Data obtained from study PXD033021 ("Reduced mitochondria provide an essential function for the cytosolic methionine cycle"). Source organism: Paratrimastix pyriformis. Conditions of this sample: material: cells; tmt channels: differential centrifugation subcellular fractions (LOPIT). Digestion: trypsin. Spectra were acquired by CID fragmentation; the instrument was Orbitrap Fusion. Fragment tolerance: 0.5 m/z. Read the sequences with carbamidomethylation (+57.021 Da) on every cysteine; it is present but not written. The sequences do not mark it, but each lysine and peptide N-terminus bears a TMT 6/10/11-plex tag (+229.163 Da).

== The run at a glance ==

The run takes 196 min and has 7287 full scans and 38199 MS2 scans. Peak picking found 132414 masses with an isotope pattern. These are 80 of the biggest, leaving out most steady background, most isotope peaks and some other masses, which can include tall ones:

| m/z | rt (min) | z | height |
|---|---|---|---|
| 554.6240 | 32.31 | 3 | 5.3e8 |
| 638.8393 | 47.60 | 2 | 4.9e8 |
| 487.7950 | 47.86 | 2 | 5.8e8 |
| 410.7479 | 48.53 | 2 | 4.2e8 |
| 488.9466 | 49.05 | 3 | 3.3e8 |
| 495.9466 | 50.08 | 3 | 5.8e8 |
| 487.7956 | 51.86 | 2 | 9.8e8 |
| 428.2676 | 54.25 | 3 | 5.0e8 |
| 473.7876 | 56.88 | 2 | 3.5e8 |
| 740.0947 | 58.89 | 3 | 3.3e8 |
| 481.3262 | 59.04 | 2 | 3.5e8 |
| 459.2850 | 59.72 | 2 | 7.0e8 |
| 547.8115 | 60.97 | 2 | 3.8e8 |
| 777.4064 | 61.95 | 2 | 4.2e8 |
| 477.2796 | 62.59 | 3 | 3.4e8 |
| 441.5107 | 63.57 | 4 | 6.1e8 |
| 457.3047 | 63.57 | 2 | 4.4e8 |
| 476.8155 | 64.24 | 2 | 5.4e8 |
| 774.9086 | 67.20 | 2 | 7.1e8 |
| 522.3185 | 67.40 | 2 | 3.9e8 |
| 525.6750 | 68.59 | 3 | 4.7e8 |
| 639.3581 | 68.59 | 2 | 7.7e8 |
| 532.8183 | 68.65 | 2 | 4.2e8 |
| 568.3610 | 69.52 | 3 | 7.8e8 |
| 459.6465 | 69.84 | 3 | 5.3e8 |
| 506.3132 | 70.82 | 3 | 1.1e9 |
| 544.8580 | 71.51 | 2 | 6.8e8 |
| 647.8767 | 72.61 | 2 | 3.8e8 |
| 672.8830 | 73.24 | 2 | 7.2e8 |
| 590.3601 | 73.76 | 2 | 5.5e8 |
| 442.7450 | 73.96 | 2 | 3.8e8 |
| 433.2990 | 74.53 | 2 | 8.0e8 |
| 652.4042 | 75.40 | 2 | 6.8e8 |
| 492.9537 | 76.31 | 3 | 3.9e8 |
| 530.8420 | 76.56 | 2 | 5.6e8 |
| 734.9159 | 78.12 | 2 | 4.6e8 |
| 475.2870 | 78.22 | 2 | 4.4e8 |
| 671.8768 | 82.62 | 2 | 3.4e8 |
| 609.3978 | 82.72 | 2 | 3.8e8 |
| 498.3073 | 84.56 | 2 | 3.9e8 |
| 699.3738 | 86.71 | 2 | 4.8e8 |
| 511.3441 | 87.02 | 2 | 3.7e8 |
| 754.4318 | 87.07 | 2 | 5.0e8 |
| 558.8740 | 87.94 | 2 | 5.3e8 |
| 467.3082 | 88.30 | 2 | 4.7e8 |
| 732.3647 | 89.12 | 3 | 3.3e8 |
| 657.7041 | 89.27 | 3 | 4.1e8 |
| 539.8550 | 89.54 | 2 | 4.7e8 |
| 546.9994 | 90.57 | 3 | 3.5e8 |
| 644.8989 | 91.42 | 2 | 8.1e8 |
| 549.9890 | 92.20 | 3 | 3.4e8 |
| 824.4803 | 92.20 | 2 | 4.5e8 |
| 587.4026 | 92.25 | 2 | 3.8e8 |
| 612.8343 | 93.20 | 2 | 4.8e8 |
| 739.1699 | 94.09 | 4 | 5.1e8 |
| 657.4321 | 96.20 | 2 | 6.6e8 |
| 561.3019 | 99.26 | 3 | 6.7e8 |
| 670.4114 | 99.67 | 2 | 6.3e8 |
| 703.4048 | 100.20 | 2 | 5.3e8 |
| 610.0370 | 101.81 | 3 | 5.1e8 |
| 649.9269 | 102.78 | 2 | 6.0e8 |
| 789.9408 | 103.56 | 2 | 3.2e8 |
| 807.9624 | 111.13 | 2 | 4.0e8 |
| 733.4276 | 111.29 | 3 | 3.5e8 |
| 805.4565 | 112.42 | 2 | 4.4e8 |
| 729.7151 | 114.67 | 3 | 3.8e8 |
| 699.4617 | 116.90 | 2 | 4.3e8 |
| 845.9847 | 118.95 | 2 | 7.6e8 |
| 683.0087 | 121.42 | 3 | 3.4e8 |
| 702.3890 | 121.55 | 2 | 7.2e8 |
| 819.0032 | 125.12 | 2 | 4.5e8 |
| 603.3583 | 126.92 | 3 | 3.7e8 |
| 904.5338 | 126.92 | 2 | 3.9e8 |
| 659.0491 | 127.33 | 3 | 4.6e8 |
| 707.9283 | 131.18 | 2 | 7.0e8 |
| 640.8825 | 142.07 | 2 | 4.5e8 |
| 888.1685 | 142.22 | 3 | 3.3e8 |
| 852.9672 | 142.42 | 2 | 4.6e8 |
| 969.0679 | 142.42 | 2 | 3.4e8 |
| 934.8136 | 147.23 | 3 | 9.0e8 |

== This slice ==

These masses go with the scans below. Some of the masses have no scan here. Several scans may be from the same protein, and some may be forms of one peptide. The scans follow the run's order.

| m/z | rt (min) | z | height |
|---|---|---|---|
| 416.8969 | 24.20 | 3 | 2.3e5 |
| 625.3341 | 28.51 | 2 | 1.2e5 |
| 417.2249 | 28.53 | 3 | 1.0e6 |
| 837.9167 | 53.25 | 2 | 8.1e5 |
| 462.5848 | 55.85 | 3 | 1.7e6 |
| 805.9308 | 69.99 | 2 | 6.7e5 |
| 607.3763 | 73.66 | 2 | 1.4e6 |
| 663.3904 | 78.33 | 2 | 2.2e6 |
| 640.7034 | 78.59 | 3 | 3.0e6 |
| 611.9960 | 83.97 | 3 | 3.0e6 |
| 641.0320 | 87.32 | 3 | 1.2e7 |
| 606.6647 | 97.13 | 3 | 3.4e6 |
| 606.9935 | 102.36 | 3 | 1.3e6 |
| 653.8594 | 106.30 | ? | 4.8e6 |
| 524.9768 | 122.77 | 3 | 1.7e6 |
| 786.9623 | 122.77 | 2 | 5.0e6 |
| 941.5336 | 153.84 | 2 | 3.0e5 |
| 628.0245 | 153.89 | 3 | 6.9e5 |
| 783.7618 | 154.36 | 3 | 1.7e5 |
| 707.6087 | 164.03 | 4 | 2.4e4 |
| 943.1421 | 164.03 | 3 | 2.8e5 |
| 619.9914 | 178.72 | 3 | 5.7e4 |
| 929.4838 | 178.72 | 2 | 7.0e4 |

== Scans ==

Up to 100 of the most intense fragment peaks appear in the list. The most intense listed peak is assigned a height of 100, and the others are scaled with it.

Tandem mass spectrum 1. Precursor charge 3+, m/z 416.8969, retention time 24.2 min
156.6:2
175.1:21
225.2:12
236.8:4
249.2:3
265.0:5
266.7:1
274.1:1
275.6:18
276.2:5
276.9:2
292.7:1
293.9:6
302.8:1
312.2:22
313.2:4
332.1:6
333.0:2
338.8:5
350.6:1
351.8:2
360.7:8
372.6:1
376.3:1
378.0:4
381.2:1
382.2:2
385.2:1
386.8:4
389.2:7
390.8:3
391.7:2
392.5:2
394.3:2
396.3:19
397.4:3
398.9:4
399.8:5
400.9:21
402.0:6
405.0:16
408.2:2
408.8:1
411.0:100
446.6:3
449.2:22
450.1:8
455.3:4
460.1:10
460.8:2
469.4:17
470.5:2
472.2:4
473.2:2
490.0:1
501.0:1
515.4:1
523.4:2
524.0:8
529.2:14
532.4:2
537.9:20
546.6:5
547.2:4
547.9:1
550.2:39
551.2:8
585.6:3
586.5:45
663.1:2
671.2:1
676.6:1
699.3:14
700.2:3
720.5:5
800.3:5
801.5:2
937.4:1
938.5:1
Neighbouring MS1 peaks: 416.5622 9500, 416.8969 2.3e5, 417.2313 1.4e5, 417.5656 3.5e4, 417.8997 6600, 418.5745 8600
Ion assignments: 156.6: y_2++, 175.1: y_1, 225.2: y_3++, 275.6: y_4++, 312.2: y_2, 332.1: y_5++, 360.7: y_6++, 389.2: y_7++, 400.9: b_7++, 411.0: precursor-H2O+++, 449.2: y_3, 450.1: y_3 isotope, 460.1: b_8-H2O++, 469.4: b_8++, 472.2: b_3, 529.2: b_4, 537.9: b_9++, 550.2: y_4, 551.2: y_4 isotope, 586.5: b_5, 699.3: b_6, 700.2: b_6 isotope, 720.5: y_6, 800.3: b_7, 801.5: b_7 isotope
Candidate sequences: {"GNAGGLTHHR": "high, 99%"}

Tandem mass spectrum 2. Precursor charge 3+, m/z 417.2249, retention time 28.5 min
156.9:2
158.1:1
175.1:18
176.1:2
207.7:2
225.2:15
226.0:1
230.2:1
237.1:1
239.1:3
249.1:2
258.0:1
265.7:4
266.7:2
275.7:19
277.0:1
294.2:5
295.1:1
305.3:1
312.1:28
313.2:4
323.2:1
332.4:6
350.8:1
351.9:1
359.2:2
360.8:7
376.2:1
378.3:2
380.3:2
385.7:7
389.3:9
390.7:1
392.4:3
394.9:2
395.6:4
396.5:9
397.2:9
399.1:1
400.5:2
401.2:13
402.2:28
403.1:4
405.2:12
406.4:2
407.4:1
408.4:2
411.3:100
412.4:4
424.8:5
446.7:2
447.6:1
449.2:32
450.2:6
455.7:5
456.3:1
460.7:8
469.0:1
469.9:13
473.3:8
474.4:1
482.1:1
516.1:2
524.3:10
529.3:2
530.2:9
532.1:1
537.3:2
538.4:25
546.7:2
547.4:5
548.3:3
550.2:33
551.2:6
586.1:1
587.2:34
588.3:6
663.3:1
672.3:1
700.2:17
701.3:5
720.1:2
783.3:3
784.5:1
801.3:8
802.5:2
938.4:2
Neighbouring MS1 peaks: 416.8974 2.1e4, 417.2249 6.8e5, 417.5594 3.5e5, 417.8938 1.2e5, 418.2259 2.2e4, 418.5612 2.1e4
Compared with scan 1, the neutral mass is about 0.98 Da heavier. The peaks in common include that scan's y_2, y_3, y_3++, y_4, y_4++, y_5++, y_6++ and y_7++.
Ion assignments: 175.1: y_1, 225.2: y_3++, 275.7: y_4++, 312.1: y_2, 332.4: y_5++, 360.8: y_6++, 389.3: y_7++, 401.2: b_7++, 402.2: b_2, 403.1: b_2 isotope, 411.3: precursor-H2O+++, 424.8: y_8++, 449.2: y_3, 450.2: y_3 isotope, 460.7: b_8-H2O++, 469.9: b_8++, 530.2: b_4, 538.4: b_9++, 550.2: y_4, 551.2: y_4 isotope, 587.2: b_5, 588.3: b_5 isotope, 700.2: b_6, 701.3: b_6 isotope, 801.3: b_7, 802.5: b_7 isotope, 938.4: b_8
Candidate sequences: {"GN[Deamidated]AGGLTHHR": "high, 98%"}

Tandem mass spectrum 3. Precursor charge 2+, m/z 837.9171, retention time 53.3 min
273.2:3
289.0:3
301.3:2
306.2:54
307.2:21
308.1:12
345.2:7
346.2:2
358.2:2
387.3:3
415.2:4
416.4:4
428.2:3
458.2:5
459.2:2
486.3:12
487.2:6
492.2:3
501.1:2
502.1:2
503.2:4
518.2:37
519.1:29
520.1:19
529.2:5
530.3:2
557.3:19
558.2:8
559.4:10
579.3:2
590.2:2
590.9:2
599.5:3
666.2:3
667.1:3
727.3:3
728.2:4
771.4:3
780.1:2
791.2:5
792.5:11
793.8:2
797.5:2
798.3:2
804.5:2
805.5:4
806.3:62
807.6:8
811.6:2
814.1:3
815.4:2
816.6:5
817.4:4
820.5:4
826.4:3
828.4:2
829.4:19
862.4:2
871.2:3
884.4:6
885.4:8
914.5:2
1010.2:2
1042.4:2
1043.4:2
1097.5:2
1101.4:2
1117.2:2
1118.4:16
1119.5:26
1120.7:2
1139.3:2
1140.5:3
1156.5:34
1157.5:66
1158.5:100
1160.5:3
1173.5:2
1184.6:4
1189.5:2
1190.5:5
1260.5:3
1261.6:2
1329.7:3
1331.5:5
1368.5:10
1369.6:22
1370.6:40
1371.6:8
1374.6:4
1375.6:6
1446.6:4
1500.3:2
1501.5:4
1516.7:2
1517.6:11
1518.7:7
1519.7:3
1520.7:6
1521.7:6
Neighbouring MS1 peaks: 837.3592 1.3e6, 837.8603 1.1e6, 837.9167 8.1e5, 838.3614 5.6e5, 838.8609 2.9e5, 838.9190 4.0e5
Ion assignments: 273.2: a_1, 358.2: b_2, 387.3: a_3, 415.2: b_3, 458.2: a_4, 486.3: b_4, 487.2: b_4 isotope, 529.2: a_5, 557.3: b_5, 558.2: b_5 isotope, 579.3: y_5, 804.5: y_7, 871.2: b_8, 1118.4: y_10, 1189.5: y_11, 1260.5: y_12, 1261.6: y_12 isotope, 1374.6: y_14
Candidate sequences: {"AGGAAPCGPQTMATR": "fairly high, 90%"}

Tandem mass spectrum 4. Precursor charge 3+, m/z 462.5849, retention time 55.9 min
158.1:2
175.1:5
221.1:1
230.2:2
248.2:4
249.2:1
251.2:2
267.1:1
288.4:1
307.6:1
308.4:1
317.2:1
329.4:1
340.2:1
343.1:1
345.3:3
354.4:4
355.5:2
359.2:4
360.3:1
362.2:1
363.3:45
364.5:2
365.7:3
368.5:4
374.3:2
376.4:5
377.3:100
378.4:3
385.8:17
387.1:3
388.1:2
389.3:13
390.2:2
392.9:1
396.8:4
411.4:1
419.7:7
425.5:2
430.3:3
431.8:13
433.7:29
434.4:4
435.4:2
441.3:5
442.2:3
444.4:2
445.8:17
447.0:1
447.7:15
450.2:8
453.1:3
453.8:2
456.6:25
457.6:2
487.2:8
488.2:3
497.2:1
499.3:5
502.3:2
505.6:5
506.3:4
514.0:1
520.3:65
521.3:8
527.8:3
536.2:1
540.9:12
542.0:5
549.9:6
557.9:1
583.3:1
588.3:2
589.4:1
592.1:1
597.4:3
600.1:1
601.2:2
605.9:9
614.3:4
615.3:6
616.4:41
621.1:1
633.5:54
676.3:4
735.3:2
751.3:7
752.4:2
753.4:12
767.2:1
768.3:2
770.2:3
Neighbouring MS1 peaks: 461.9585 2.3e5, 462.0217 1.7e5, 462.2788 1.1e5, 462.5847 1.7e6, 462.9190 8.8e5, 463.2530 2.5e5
Ion assignments: 175.1: y_1, 359.2: b_1, 360.3: b_1 isotope, 377.3: b_4++, 385.8: y_6++, 389.3: y_3, 390.2: y_3 isotope, 433.7: b_5++, 450.2: y_7++, 456.6: precursor-H2O+++, 487.2: b_2, 488.2: b_2 isotope, 499.3: b_6++, 520.3: y_4, 521.3: y_4 isotope, 540.9: b_7-H2O++, 549.9: b_7++, 616.4: b_3, 633.5: y_5, 753.4: b_4 or y_6-NH3
Candidate sequences: {"EQEHLMTLR": "high, 99%"}

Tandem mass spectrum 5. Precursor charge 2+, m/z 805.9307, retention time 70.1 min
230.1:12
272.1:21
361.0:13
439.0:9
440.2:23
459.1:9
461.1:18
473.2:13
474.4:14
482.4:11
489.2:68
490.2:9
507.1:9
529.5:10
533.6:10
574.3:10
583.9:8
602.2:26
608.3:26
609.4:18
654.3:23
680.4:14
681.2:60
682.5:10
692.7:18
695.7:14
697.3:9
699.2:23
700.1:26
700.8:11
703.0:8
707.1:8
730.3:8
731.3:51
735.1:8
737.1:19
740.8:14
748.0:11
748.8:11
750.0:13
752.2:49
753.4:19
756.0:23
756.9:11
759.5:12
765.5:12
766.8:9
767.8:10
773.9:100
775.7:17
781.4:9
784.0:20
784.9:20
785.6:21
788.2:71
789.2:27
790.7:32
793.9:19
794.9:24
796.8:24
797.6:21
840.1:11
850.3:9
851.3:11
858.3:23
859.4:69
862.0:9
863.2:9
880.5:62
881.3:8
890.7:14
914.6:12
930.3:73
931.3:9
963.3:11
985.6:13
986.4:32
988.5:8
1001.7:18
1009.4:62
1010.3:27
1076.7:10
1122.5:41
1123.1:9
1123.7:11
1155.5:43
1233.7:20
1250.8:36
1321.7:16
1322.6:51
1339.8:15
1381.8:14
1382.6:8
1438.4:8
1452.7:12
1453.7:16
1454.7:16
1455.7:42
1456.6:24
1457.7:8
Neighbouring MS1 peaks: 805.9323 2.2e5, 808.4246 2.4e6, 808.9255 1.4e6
Ion assignments: 272.1: y_2, 361.0: b_1, 461.1: a_2, 489.2: b_2, 490.2: b_2 isotope, 574.3: a_3, 602.2: b_3, 681.2: y_6, 731.3: b_4, 752.2: y_7, 788.2: b_5, 789.2: b_5 isotope, 796.8: precursor-H2O++, 859.4: b_6, 880.5: y_9, 881.3: y_9 isotope, 930.3: b_7, 931.3: b_7 isotope, 1009.4: y_10, 1010.3: y_10 isotope, 1122.5: y_11, 1155.5: b_9, 1250.8: y_12, 1321.7: b_11-H2O, 1322.6: b_11-NH3, 1339.8: b_11
Candidate sequences: {"MQIEGAAPQPSPR": "high, 99%"}

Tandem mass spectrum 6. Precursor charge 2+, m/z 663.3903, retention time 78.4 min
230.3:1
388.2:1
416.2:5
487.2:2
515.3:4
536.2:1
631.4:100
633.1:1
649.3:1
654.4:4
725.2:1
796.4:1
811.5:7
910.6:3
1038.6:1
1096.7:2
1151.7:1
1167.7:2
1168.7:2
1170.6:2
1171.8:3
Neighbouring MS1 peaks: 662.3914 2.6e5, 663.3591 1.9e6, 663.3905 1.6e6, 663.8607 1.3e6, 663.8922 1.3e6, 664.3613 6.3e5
Ion assignments: 388.2: a_2, 515.3: b_3, 654.4: precursor-H2O++, 811.5: y_9, 1038.6: b_10, 1151.7: b_11
Candidate sequences: {"GEVPLAGGGALR": "high, 99%"}

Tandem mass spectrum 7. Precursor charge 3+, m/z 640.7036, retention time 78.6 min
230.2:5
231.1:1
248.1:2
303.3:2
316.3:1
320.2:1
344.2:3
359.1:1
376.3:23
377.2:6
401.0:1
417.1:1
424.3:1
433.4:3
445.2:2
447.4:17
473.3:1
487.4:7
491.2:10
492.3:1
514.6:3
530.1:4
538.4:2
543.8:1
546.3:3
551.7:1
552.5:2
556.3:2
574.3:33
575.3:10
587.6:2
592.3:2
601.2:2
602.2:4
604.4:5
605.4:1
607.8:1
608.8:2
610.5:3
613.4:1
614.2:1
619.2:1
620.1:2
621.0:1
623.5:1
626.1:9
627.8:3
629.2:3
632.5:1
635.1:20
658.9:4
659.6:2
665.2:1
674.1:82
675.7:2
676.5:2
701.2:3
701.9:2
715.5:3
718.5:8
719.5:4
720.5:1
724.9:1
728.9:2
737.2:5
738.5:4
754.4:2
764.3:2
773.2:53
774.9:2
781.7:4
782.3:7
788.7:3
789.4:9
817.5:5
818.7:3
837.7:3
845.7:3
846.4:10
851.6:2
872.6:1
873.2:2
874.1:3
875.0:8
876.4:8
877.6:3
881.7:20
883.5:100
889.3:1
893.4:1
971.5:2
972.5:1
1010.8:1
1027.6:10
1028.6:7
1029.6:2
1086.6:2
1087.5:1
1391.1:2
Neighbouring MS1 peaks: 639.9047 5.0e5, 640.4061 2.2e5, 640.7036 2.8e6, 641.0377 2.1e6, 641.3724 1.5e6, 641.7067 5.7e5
Ion assignments: 344.2: b_1, 376.3: y_1, 377.2: y_1 isotope, 445.2: b_2, 447.4: b_5++, 491.2: y_2, 492.3: y_2 isotope, 514.6: y_7++, 546.3: a_3, 574.3: b_3, 575.3: b_3 isotope, 604.4: y_3, 605.4: y_3 isotope, 658.9: b_9++, 674.1: y_9++, 715.5: b_10++, 718.5: y_4, 719.5: y_4 isotope, 737.2: b_4, 738.5: y_10++, 773.2: b_11++, 789.4: y_11++, 817.5: y_5, 876.4: b_5-NH3, 877.6: b_5-NH3 isotope, 1027.6: y_7, 1028.6: y_7 isotope
Candidate sequences: {"NTEYRPIVNIDK": "high, 99%"}

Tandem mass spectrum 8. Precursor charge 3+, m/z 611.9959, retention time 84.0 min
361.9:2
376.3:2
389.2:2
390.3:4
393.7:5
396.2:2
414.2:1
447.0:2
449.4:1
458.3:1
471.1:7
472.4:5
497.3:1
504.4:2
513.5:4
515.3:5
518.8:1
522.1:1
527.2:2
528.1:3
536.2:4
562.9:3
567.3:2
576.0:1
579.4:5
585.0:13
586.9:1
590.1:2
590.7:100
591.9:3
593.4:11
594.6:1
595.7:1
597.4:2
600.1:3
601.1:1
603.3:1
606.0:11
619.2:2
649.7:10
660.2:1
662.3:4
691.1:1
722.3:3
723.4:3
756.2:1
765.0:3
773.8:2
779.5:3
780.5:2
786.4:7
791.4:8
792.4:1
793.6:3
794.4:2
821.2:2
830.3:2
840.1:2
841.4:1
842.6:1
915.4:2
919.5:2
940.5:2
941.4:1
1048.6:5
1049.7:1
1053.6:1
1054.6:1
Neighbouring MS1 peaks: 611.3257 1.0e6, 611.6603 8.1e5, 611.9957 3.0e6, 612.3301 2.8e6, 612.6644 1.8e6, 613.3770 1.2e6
Ion assignments: 393.7: y_6++, 515.3: b_3, 536.2: y_4, 593.4: b_8++, 606.0: precursor-H2O+++, 649.7: b_9++ or y_5, 662.3: b_4, 723.4: b_10++, 786.4: y_6, 791.4: b_5, 792.4: b_5 isotope, 919.5: b_6, 1048.6: b_7, 1049.7: b_7 isotope
Candidate sequences: {"ALTFEQEHLM[Oxidation]TLR": "high, 99%"}

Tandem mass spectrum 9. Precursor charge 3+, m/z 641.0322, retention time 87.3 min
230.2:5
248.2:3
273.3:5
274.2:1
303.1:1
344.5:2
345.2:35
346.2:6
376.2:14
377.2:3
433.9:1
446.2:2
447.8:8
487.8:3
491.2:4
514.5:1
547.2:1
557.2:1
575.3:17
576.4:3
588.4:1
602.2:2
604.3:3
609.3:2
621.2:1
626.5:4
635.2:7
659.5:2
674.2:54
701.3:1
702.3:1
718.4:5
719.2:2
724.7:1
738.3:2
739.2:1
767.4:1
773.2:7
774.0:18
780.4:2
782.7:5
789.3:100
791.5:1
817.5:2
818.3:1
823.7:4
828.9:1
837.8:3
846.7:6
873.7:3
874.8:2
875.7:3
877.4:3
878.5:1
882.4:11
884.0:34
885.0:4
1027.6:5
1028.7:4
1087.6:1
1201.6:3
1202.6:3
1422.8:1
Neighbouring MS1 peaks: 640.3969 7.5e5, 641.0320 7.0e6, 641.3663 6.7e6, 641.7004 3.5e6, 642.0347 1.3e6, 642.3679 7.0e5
Relative to scan 7, this peptide measures about 0.99 Da heavier. Shared peaks include that scan's y_1, y_2, y_3, y_4, y_5, y_7, y_9++ and y_11++.
Ion assignments: 345.2: b_1, 376.2: y_1, 377.2: y_1 isotope, 447.8: b_5++, 491.2: y_2, 575.3: b_3, 576.4: b_3 isotope, 604.3: y_3, 635.2: precursor-H2O+++, 674.2: y_9++, 718.4: y_4, 719.2: y_4 isotope, 789.3: y_11++, 817.5: y_5, 877.4: b_5-NH3, 878.5: b_5-NH3 isotope, 1027.6: y_7, 1028.7: y_7 isotope
Candidate sequences: {"N[Deamidated]TEYRPIVNIDK": "high, 98%"}

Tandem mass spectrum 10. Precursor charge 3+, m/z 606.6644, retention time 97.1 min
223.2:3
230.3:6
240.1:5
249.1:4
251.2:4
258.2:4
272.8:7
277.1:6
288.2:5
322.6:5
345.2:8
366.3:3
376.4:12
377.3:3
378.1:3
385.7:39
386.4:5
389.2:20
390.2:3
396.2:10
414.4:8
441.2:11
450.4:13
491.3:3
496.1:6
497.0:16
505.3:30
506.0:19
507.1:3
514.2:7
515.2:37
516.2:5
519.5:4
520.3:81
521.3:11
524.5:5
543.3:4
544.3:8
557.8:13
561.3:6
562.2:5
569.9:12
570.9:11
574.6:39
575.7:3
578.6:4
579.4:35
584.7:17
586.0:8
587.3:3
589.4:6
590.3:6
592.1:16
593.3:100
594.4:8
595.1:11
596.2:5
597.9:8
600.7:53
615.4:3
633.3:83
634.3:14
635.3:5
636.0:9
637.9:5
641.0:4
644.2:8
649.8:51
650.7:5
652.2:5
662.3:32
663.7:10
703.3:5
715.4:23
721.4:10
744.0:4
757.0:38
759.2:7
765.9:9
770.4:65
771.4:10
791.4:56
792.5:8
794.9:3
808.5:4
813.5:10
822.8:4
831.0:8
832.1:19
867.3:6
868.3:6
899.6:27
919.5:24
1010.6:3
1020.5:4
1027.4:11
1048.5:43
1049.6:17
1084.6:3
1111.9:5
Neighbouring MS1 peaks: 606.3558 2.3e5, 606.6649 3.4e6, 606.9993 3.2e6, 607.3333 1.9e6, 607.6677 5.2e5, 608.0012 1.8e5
Against scan 8, this peptide measures about 15.99 Da lighter. Shared peaks include that scan's b_3, b_4, b_5, b_6, b_7 and b_8++. Moved by the same mass, divided by the ion's charge: that scan's b_10++ to 715.4, y_4 to 520.3, y_6 to 770.4, y_6++ to 385.7.
Ion assignments: 288.2: y_2, 385.7: y_6++, 389.2: y_3, 390.2: y_3 isotope, 396.2: b_2-H2O or b_5++, 414.4: b_2, 441.2: y_7-H2O++, 450.4: y_7++, 505.3: y_8-H2O++, 515.2: b_3, 516.2: b_3 isotope, 520.3: y_4, 521.3: y_4 isotope, 569.9: y_9-H2O++, 593.3: b_8++, 600.7: precursor-H2O+++, 615.4: y_5-H2O, 633.3: y_5, 634.3: y_5 isotope, 649.8: b_9++, 662.3: b_4, 715.4: b_10++, 757.0: b_11-H2O++, 765.9: b_11++, 770.4: y_6, 771.4: y_6 isotope, 791.4: b_5, 792.5: b_5 isotope, 813.5: b_12-H2O++, 899.6: y_7, 919.5: b_6, 1027.4: y_8, 1048.5: b_7, 1049.6: b_7 isotope
Candidate sequences: {"ALTFEQEHLMTLR": "high, 99%"}

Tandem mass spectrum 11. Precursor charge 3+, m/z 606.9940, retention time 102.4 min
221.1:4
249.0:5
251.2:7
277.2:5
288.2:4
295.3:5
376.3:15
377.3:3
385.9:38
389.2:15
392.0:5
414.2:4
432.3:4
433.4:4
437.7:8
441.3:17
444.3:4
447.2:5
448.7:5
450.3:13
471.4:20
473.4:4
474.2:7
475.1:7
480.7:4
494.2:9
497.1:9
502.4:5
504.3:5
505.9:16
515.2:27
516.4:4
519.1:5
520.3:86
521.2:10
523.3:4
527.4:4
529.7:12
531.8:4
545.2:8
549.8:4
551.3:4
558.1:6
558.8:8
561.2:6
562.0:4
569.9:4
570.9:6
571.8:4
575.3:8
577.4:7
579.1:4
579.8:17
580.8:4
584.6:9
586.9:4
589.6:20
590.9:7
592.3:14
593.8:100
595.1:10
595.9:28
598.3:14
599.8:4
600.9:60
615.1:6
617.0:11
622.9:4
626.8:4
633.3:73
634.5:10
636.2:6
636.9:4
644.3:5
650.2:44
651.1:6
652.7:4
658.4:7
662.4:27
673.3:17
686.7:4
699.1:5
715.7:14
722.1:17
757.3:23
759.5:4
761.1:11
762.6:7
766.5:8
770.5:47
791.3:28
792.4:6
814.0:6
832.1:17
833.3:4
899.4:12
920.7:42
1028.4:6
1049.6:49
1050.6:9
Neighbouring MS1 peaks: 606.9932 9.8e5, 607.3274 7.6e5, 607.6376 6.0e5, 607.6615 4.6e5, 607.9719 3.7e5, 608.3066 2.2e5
Against scan 10, the neutral mass is about 0.99 Da heavier. The peaks in common include scan 10's y_2, y_3, y_4, y_5, y_6, y_6++, y_7 and y_7++.
Ion assignments: 288.2: y_2, 385.9: y_6++, 389.2: y_3, 414.2: b_2, 441.3: y_7-H2O++, 450.3: y_7++, 515.2: b_3 or y_8++, 520.3: y_4, 521.2: y_4 isotope, 593.8: b_8++, 600.9: precursor-H2O+++, 633.3: y_5, 634.5: y_5 isotope, 650.2: b_9++, 662.4: b_4, 715.7: b_10++, 766.5: b_11++, 770.5: y_6, 791.3: b_5, 792.4: b_5 isotope, 899.4: y_7, 920.7: b_6, 1028.4: y_8, 1049.6: b_7, 1050.6: b_7 isotope
Candidate sequences: {"ALTFEQ[Deamidated]EHLMTLR": "high, 99%"}

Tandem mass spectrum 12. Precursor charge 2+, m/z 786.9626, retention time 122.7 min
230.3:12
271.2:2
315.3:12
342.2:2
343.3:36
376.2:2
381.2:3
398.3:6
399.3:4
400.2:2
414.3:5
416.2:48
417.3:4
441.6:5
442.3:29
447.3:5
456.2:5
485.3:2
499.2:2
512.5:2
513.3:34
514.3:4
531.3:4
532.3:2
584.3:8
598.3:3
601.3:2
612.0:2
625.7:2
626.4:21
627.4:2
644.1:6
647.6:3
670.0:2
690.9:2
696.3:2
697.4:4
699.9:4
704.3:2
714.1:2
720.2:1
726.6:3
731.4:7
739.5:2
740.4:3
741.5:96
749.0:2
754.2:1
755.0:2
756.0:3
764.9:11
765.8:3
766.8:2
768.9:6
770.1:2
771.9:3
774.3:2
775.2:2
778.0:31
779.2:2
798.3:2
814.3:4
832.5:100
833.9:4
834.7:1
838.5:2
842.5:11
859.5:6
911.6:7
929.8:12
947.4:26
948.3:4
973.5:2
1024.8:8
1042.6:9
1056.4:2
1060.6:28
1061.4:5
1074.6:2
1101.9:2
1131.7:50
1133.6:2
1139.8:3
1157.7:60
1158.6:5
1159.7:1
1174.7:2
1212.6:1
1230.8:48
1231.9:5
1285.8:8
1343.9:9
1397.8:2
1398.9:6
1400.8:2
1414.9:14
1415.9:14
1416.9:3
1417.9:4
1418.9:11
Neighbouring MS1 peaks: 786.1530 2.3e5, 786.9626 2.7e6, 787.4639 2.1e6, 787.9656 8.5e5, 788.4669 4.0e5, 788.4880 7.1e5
Ion assignments: 315.3: a_1, 343.3: b_1, 398.3: y_3-H2O, 414.3: a_2, 416.2: y_3, 417.3: y_3 isotope, 442.3: b_2, 485.3: a_3, 513.3: b_3, 531.3: y_4, 532.3: y_4 isotope, 598.3: a_4, 626.4: b_4, 731.4: y_6, 741.5: b_5, 778.0: precursor-H2O++, 814.3: y_7-H2O, 832.5: y_7, 842.5: b_6, 911.6: b_7-H2O, 947.4: y_8, 948.3: y_8 isotope, 1024.8: b_8-H2O, 1042.6: b_8, 1060.6: y_9, 1061.4: y_9 isotope, 1131.7: y_10, 1139.8: b_9-H2O, 1157.7: b_9, 1158.6: b_9 isotope, 1230.8: y_11, 1231.9: y_11 isotope, 1285.8: b_10, 1398.9: b_11
Candidate sequences: {"LVAIDTSLDQLR": "high, 99%"}

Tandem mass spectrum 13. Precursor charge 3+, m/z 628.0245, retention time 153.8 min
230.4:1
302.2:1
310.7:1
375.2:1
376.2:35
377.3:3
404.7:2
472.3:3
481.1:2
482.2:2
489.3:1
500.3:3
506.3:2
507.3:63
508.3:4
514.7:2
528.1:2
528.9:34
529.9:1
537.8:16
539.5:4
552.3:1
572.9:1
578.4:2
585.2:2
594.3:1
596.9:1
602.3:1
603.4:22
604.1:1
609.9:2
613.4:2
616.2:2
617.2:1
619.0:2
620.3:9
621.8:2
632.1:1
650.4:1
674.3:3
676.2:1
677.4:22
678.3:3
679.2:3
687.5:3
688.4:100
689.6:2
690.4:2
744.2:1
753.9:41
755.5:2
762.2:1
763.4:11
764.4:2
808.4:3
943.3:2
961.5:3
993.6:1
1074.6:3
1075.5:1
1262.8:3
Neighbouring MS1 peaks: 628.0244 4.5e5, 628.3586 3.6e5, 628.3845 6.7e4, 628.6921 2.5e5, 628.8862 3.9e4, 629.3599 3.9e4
Ion assignments: 376.2: y_1, 377.3: b_1, 472.3: b_7-H2O++, 507.3: y_2, 508.3: y_2 isotope, 528.9: b_8-H2O++, 537.8: b_8++, 603.4: b_9++ or y_3-NH3, 620.3: y_3, 674.3: y_10++, 677.4: y_4, 678.3: y_4 isotope, 688.4: b_11++, 763.4: b_5, 764.4: b_5 isotope, 808.4: y_5, 961.5: b_7, 1074.6: b_8, 1075.5: b_8 isotope, 1262.8: b_10
Candidate sequences: {"FSADLPTLMGIMK": "high, 99%"}

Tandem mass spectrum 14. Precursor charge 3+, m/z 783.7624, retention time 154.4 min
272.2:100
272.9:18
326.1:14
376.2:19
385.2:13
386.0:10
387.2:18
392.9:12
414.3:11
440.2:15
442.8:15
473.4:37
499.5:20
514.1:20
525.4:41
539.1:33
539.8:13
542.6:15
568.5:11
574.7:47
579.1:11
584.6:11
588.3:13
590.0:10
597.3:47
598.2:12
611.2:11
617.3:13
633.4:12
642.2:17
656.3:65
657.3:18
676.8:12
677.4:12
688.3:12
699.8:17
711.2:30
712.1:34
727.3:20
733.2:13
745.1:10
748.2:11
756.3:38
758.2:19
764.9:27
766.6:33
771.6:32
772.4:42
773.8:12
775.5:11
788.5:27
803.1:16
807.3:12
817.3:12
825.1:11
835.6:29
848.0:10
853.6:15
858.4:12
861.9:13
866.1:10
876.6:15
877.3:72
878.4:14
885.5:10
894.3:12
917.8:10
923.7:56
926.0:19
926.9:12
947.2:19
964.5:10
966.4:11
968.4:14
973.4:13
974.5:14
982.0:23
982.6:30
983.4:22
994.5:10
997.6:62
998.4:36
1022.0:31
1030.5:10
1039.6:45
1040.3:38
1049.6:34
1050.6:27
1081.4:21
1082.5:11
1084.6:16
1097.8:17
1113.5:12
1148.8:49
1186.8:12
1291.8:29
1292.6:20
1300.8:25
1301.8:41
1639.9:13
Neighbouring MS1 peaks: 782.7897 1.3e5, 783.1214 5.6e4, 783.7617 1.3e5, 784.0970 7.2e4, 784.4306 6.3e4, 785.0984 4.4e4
Ion assignments: 272.2: y_2, 387.2: y_3, 414.3: b_2, 525.4: y_9++, 597.3: y_5, 598.2: y_5 isotope, 633.4: y_11++, 656.3: b_4, 657.3: b_4 isotope, 676.8: y_12++, 699.8: b_11++, 711.2: y_6, 756.3: b_12++, 877.3: b_14++, 926.0: b_15++, 968.4: y_17++, 982.0: b_16++, 997.6: b_7, 998.4: b_7 isotope, 1030.5: b_17-H2O++, 1039.6: b_17++, 1049.6: y_9, 1050.6: y_9 isotope, 1084.6: b_8
Candidate sequences: {"LALEMPISTDPLQNPLDPR": "high, 99%"}

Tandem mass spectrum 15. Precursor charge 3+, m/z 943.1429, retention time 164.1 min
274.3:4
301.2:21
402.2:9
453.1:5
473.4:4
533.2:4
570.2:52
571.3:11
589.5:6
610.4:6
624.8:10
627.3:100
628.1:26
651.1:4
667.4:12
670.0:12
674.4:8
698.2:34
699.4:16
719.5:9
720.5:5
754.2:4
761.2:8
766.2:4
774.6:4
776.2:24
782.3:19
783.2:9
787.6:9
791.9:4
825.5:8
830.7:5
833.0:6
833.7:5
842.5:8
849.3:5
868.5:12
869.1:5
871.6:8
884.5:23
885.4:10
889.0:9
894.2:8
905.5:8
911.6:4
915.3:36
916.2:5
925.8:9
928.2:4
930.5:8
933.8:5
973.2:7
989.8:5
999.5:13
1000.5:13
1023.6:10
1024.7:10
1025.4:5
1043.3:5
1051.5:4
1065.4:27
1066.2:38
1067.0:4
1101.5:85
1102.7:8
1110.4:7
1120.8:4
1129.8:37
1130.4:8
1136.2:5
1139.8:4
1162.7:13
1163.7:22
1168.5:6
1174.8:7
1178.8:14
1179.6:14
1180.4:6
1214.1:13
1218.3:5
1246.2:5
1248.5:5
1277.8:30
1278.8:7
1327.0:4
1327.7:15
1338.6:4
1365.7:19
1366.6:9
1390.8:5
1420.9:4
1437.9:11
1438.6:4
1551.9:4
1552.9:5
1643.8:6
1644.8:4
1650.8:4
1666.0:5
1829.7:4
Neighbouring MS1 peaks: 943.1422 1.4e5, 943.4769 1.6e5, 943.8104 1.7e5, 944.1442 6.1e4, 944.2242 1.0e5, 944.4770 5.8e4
Ion assignments: 274.3: y_2, 301.2: b_1, 402.2: y_4, 473.4: y_5, 570.2: y_6, 571.3: y_6 isotope, 610.4: y_7-NH3, 627.3: y_7, 628.1: y_7 isotope, 667.4: b_5, 670.0: b_10++, 698.2: y_8, 699.4: y_8 isotope, 719.5: b_11++, 776.2: b_12++, 782.3: b_6, 783.2: b_6 isotope, 825.5: y_15++, 884.5: y_9, 885.4: y_9 isotope, 915.3: b_14++, 999.5: y_10, 1023.6: y_18++, 1065.4: b_8 or b_16++, 1101.5: b_17++, 1129.8: b_18++, 1162.7: y_11, 1277.8: b_22++, 1338.6: b_10, 1390.8: y_13, 1437.9: b_11, 1666.0: b_13
Candidate sequences: {"APPTADPWLCVLDYDWAGPAGAVR": "high, 99%"}

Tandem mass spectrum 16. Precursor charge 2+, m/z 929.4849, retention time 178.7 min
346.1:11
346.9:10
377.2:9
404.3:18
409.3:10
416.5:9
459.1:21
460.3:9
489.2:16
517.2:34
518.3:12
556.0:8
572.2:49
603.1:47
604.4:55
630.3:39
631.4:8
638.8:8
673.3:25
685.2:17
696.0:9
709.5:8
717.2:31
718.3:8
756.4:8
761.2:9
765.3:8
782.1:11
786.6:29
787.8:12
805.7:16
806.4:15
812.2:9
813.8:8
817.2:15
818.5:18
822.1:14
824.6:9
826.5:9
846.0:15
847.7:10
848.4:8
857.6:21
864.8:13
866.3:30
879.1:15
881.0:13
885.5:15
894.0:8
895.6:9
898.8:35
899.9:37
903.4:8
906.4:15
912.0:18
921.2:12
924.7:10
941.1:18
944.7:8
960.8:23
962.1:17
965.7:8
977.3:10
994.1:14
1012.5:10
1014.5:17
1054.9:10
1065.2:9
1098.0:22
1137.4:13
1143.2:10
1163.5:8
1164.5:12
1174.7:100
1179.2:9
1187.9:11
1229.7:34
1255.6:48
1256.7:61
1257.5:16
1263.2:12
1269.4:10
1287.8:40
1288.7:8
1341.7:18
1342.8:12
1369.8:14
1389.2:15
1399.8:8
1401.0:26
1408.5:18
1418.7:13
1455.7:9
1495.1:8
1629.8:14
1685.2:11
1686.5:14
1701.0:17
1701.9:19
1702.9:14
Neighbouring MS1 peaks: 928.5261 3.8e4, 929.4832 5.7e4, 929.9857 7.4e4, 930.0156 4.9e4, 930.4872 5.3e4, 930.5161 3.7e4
Ion assignments: 404.3: b_2, 489.2: a_3, 517.2: b_3, 518.3: b_3 isotope, 603.1: y_4, 630.3: b_4, 631.4: b_4 isotope, 717.2: b_5, 965.7: a_7, 1012.5: y_7, 1255.6: b_9, 1341.7: y_10, 1342.8: y_10 isotope
Candidate sequences: {"SSIISEFFDLWER": "fairly high, 90%"}

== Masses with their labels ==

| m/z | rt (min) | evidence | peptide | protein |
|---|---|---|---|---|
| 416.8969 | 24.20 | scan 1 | GNAGGLTHHR | Large ribosomal subunit protein uL15 (A0ABQ8UV06) |
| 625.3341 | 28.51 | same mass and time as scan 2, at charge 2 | GN[Deamidated]AGGLTHHR | Large ribosomal subunit protein uL15 (A0ABQ8UV06) |
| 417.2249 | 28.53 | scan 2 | GN[Deamidated]AGGLTHHR | Large ribosomal subunit protein uL15 (A0ABQ8UV06) |
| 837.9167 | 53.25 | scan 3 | AGGAAPCGPQTMATR | Uncharacterized protein (A0ABQ8UTS9) |
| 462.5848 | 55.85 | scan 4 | EQEHLMTLR | Ribosomal protein L35 (A0ABQ8UV86) |
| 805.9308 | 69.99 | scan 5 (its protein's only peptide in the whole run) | MQIEGAAPQPSPR | Peptidyl-prolyl cis-trans isomerase CYP57 (A0ABQ8UCT5) (rests on one peptide) |
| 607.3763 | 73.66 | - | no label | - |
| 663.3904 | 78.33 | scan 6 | GEVPLAGGGALR | Uncharacterized protein (A0ABQ8UTS9) |
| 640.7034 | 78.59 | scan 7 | NTEYRPIVNIDK | Large ribosomal subunit protein uL15 (A0ABQ8UV06) |
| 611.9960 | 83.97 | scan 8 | ALTFEQEHLM[Oxidation]TLR | Ribosomal protein L35 (A0ABQ8UV86) |
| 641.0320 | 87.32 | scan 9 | N[Deamidated]TEYRPIVNIDK | Large ribosomal subunit protein uL15 (A0ABQ8UV06) |
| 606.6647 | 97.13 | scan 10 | ALTFEQEHLMTLR | Ribosomal protein L35 (A0ABQ8UV86) |
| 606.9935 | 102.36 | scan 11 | ALTFEQ[Deamidated]EHLMTLR | Ribosomal protein L35 (A0ABQ8UV86) |
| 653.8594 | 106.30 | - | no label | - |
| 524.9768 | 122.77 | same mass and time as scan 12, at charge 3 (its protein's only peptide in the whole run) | LVAIDTSLDQLR | Leucine Rich Repeat protein (A0ABQ8U987) (rests on one peptide) |
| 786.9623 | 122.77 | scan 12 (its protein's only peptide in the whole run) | LVAIDTSLDQLR | Leucine Rich Repeat protein (A0ABQ8U987) (rests on one peptide) |
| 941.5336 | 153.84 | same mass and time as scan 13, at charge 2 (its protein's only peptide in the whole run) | FSADLPTLMGIMK | COMM domain-containing protein (A0ABQ8ULJ7) (rests on one peptide) |
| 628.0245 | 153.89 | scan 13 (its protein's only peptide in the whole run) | FSADLPTLMGIMK | COMM domain-containing protein (A0ABQ8ULJ7) (rests on one peptide) |
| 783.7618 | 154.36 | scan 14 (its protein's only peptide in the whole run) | LALEMPISTDPLQNPLDPR | Uncharacterized protein (A0ABQ8U9Q6) (rests on one peptide) |
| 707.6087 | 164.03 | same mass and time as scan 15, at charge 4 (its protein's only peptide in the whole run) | APPTADPWLCVLDYDWAGPAGAVR | Fungal-type protein kinase domain-containing protein (A0ABQ8U371) (rests on one peptide) |
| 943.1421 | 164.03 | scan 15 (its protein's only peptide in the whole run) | APPTADPWLCVLDYDWAGPAGAVR | Fungal-type protein kinase domain-containing protein (A0ABQ8U371) (rests on one peptide) |
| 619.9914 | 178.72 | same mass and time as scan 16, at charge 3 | SSIISEFFDLWER | Uncharacterized protein (A0ABQ8UTS9) |
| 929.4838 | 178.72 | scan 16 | SSIISEFFDLWER | Uncharacterized protein (A0ABQ8UTS9) |

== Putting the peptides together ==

- Scans 1, 2, 7 and 9: 2 peptides of Large ribosomal subunit protein uL15 (PAPYR_1399, A0ABQ8UV06). These scans cover residues 189-198 and 222-233 of its 315 residues.
- Scans 3, 6 and 16: 3 peptides of Uncharacterized protein (PAPYR_2610, A0ABQ8UTS9). These scans cover residues 1643-1655, 1753-1767 and 1881-1892 of its 2444 residues.
- Scans 4, 8, 10 and 11: 2 peptides of Ribosomal protein L35 (PAPYR_811, A0ABQ8UV86). These scans cover residues 94-106 of its 122 residues.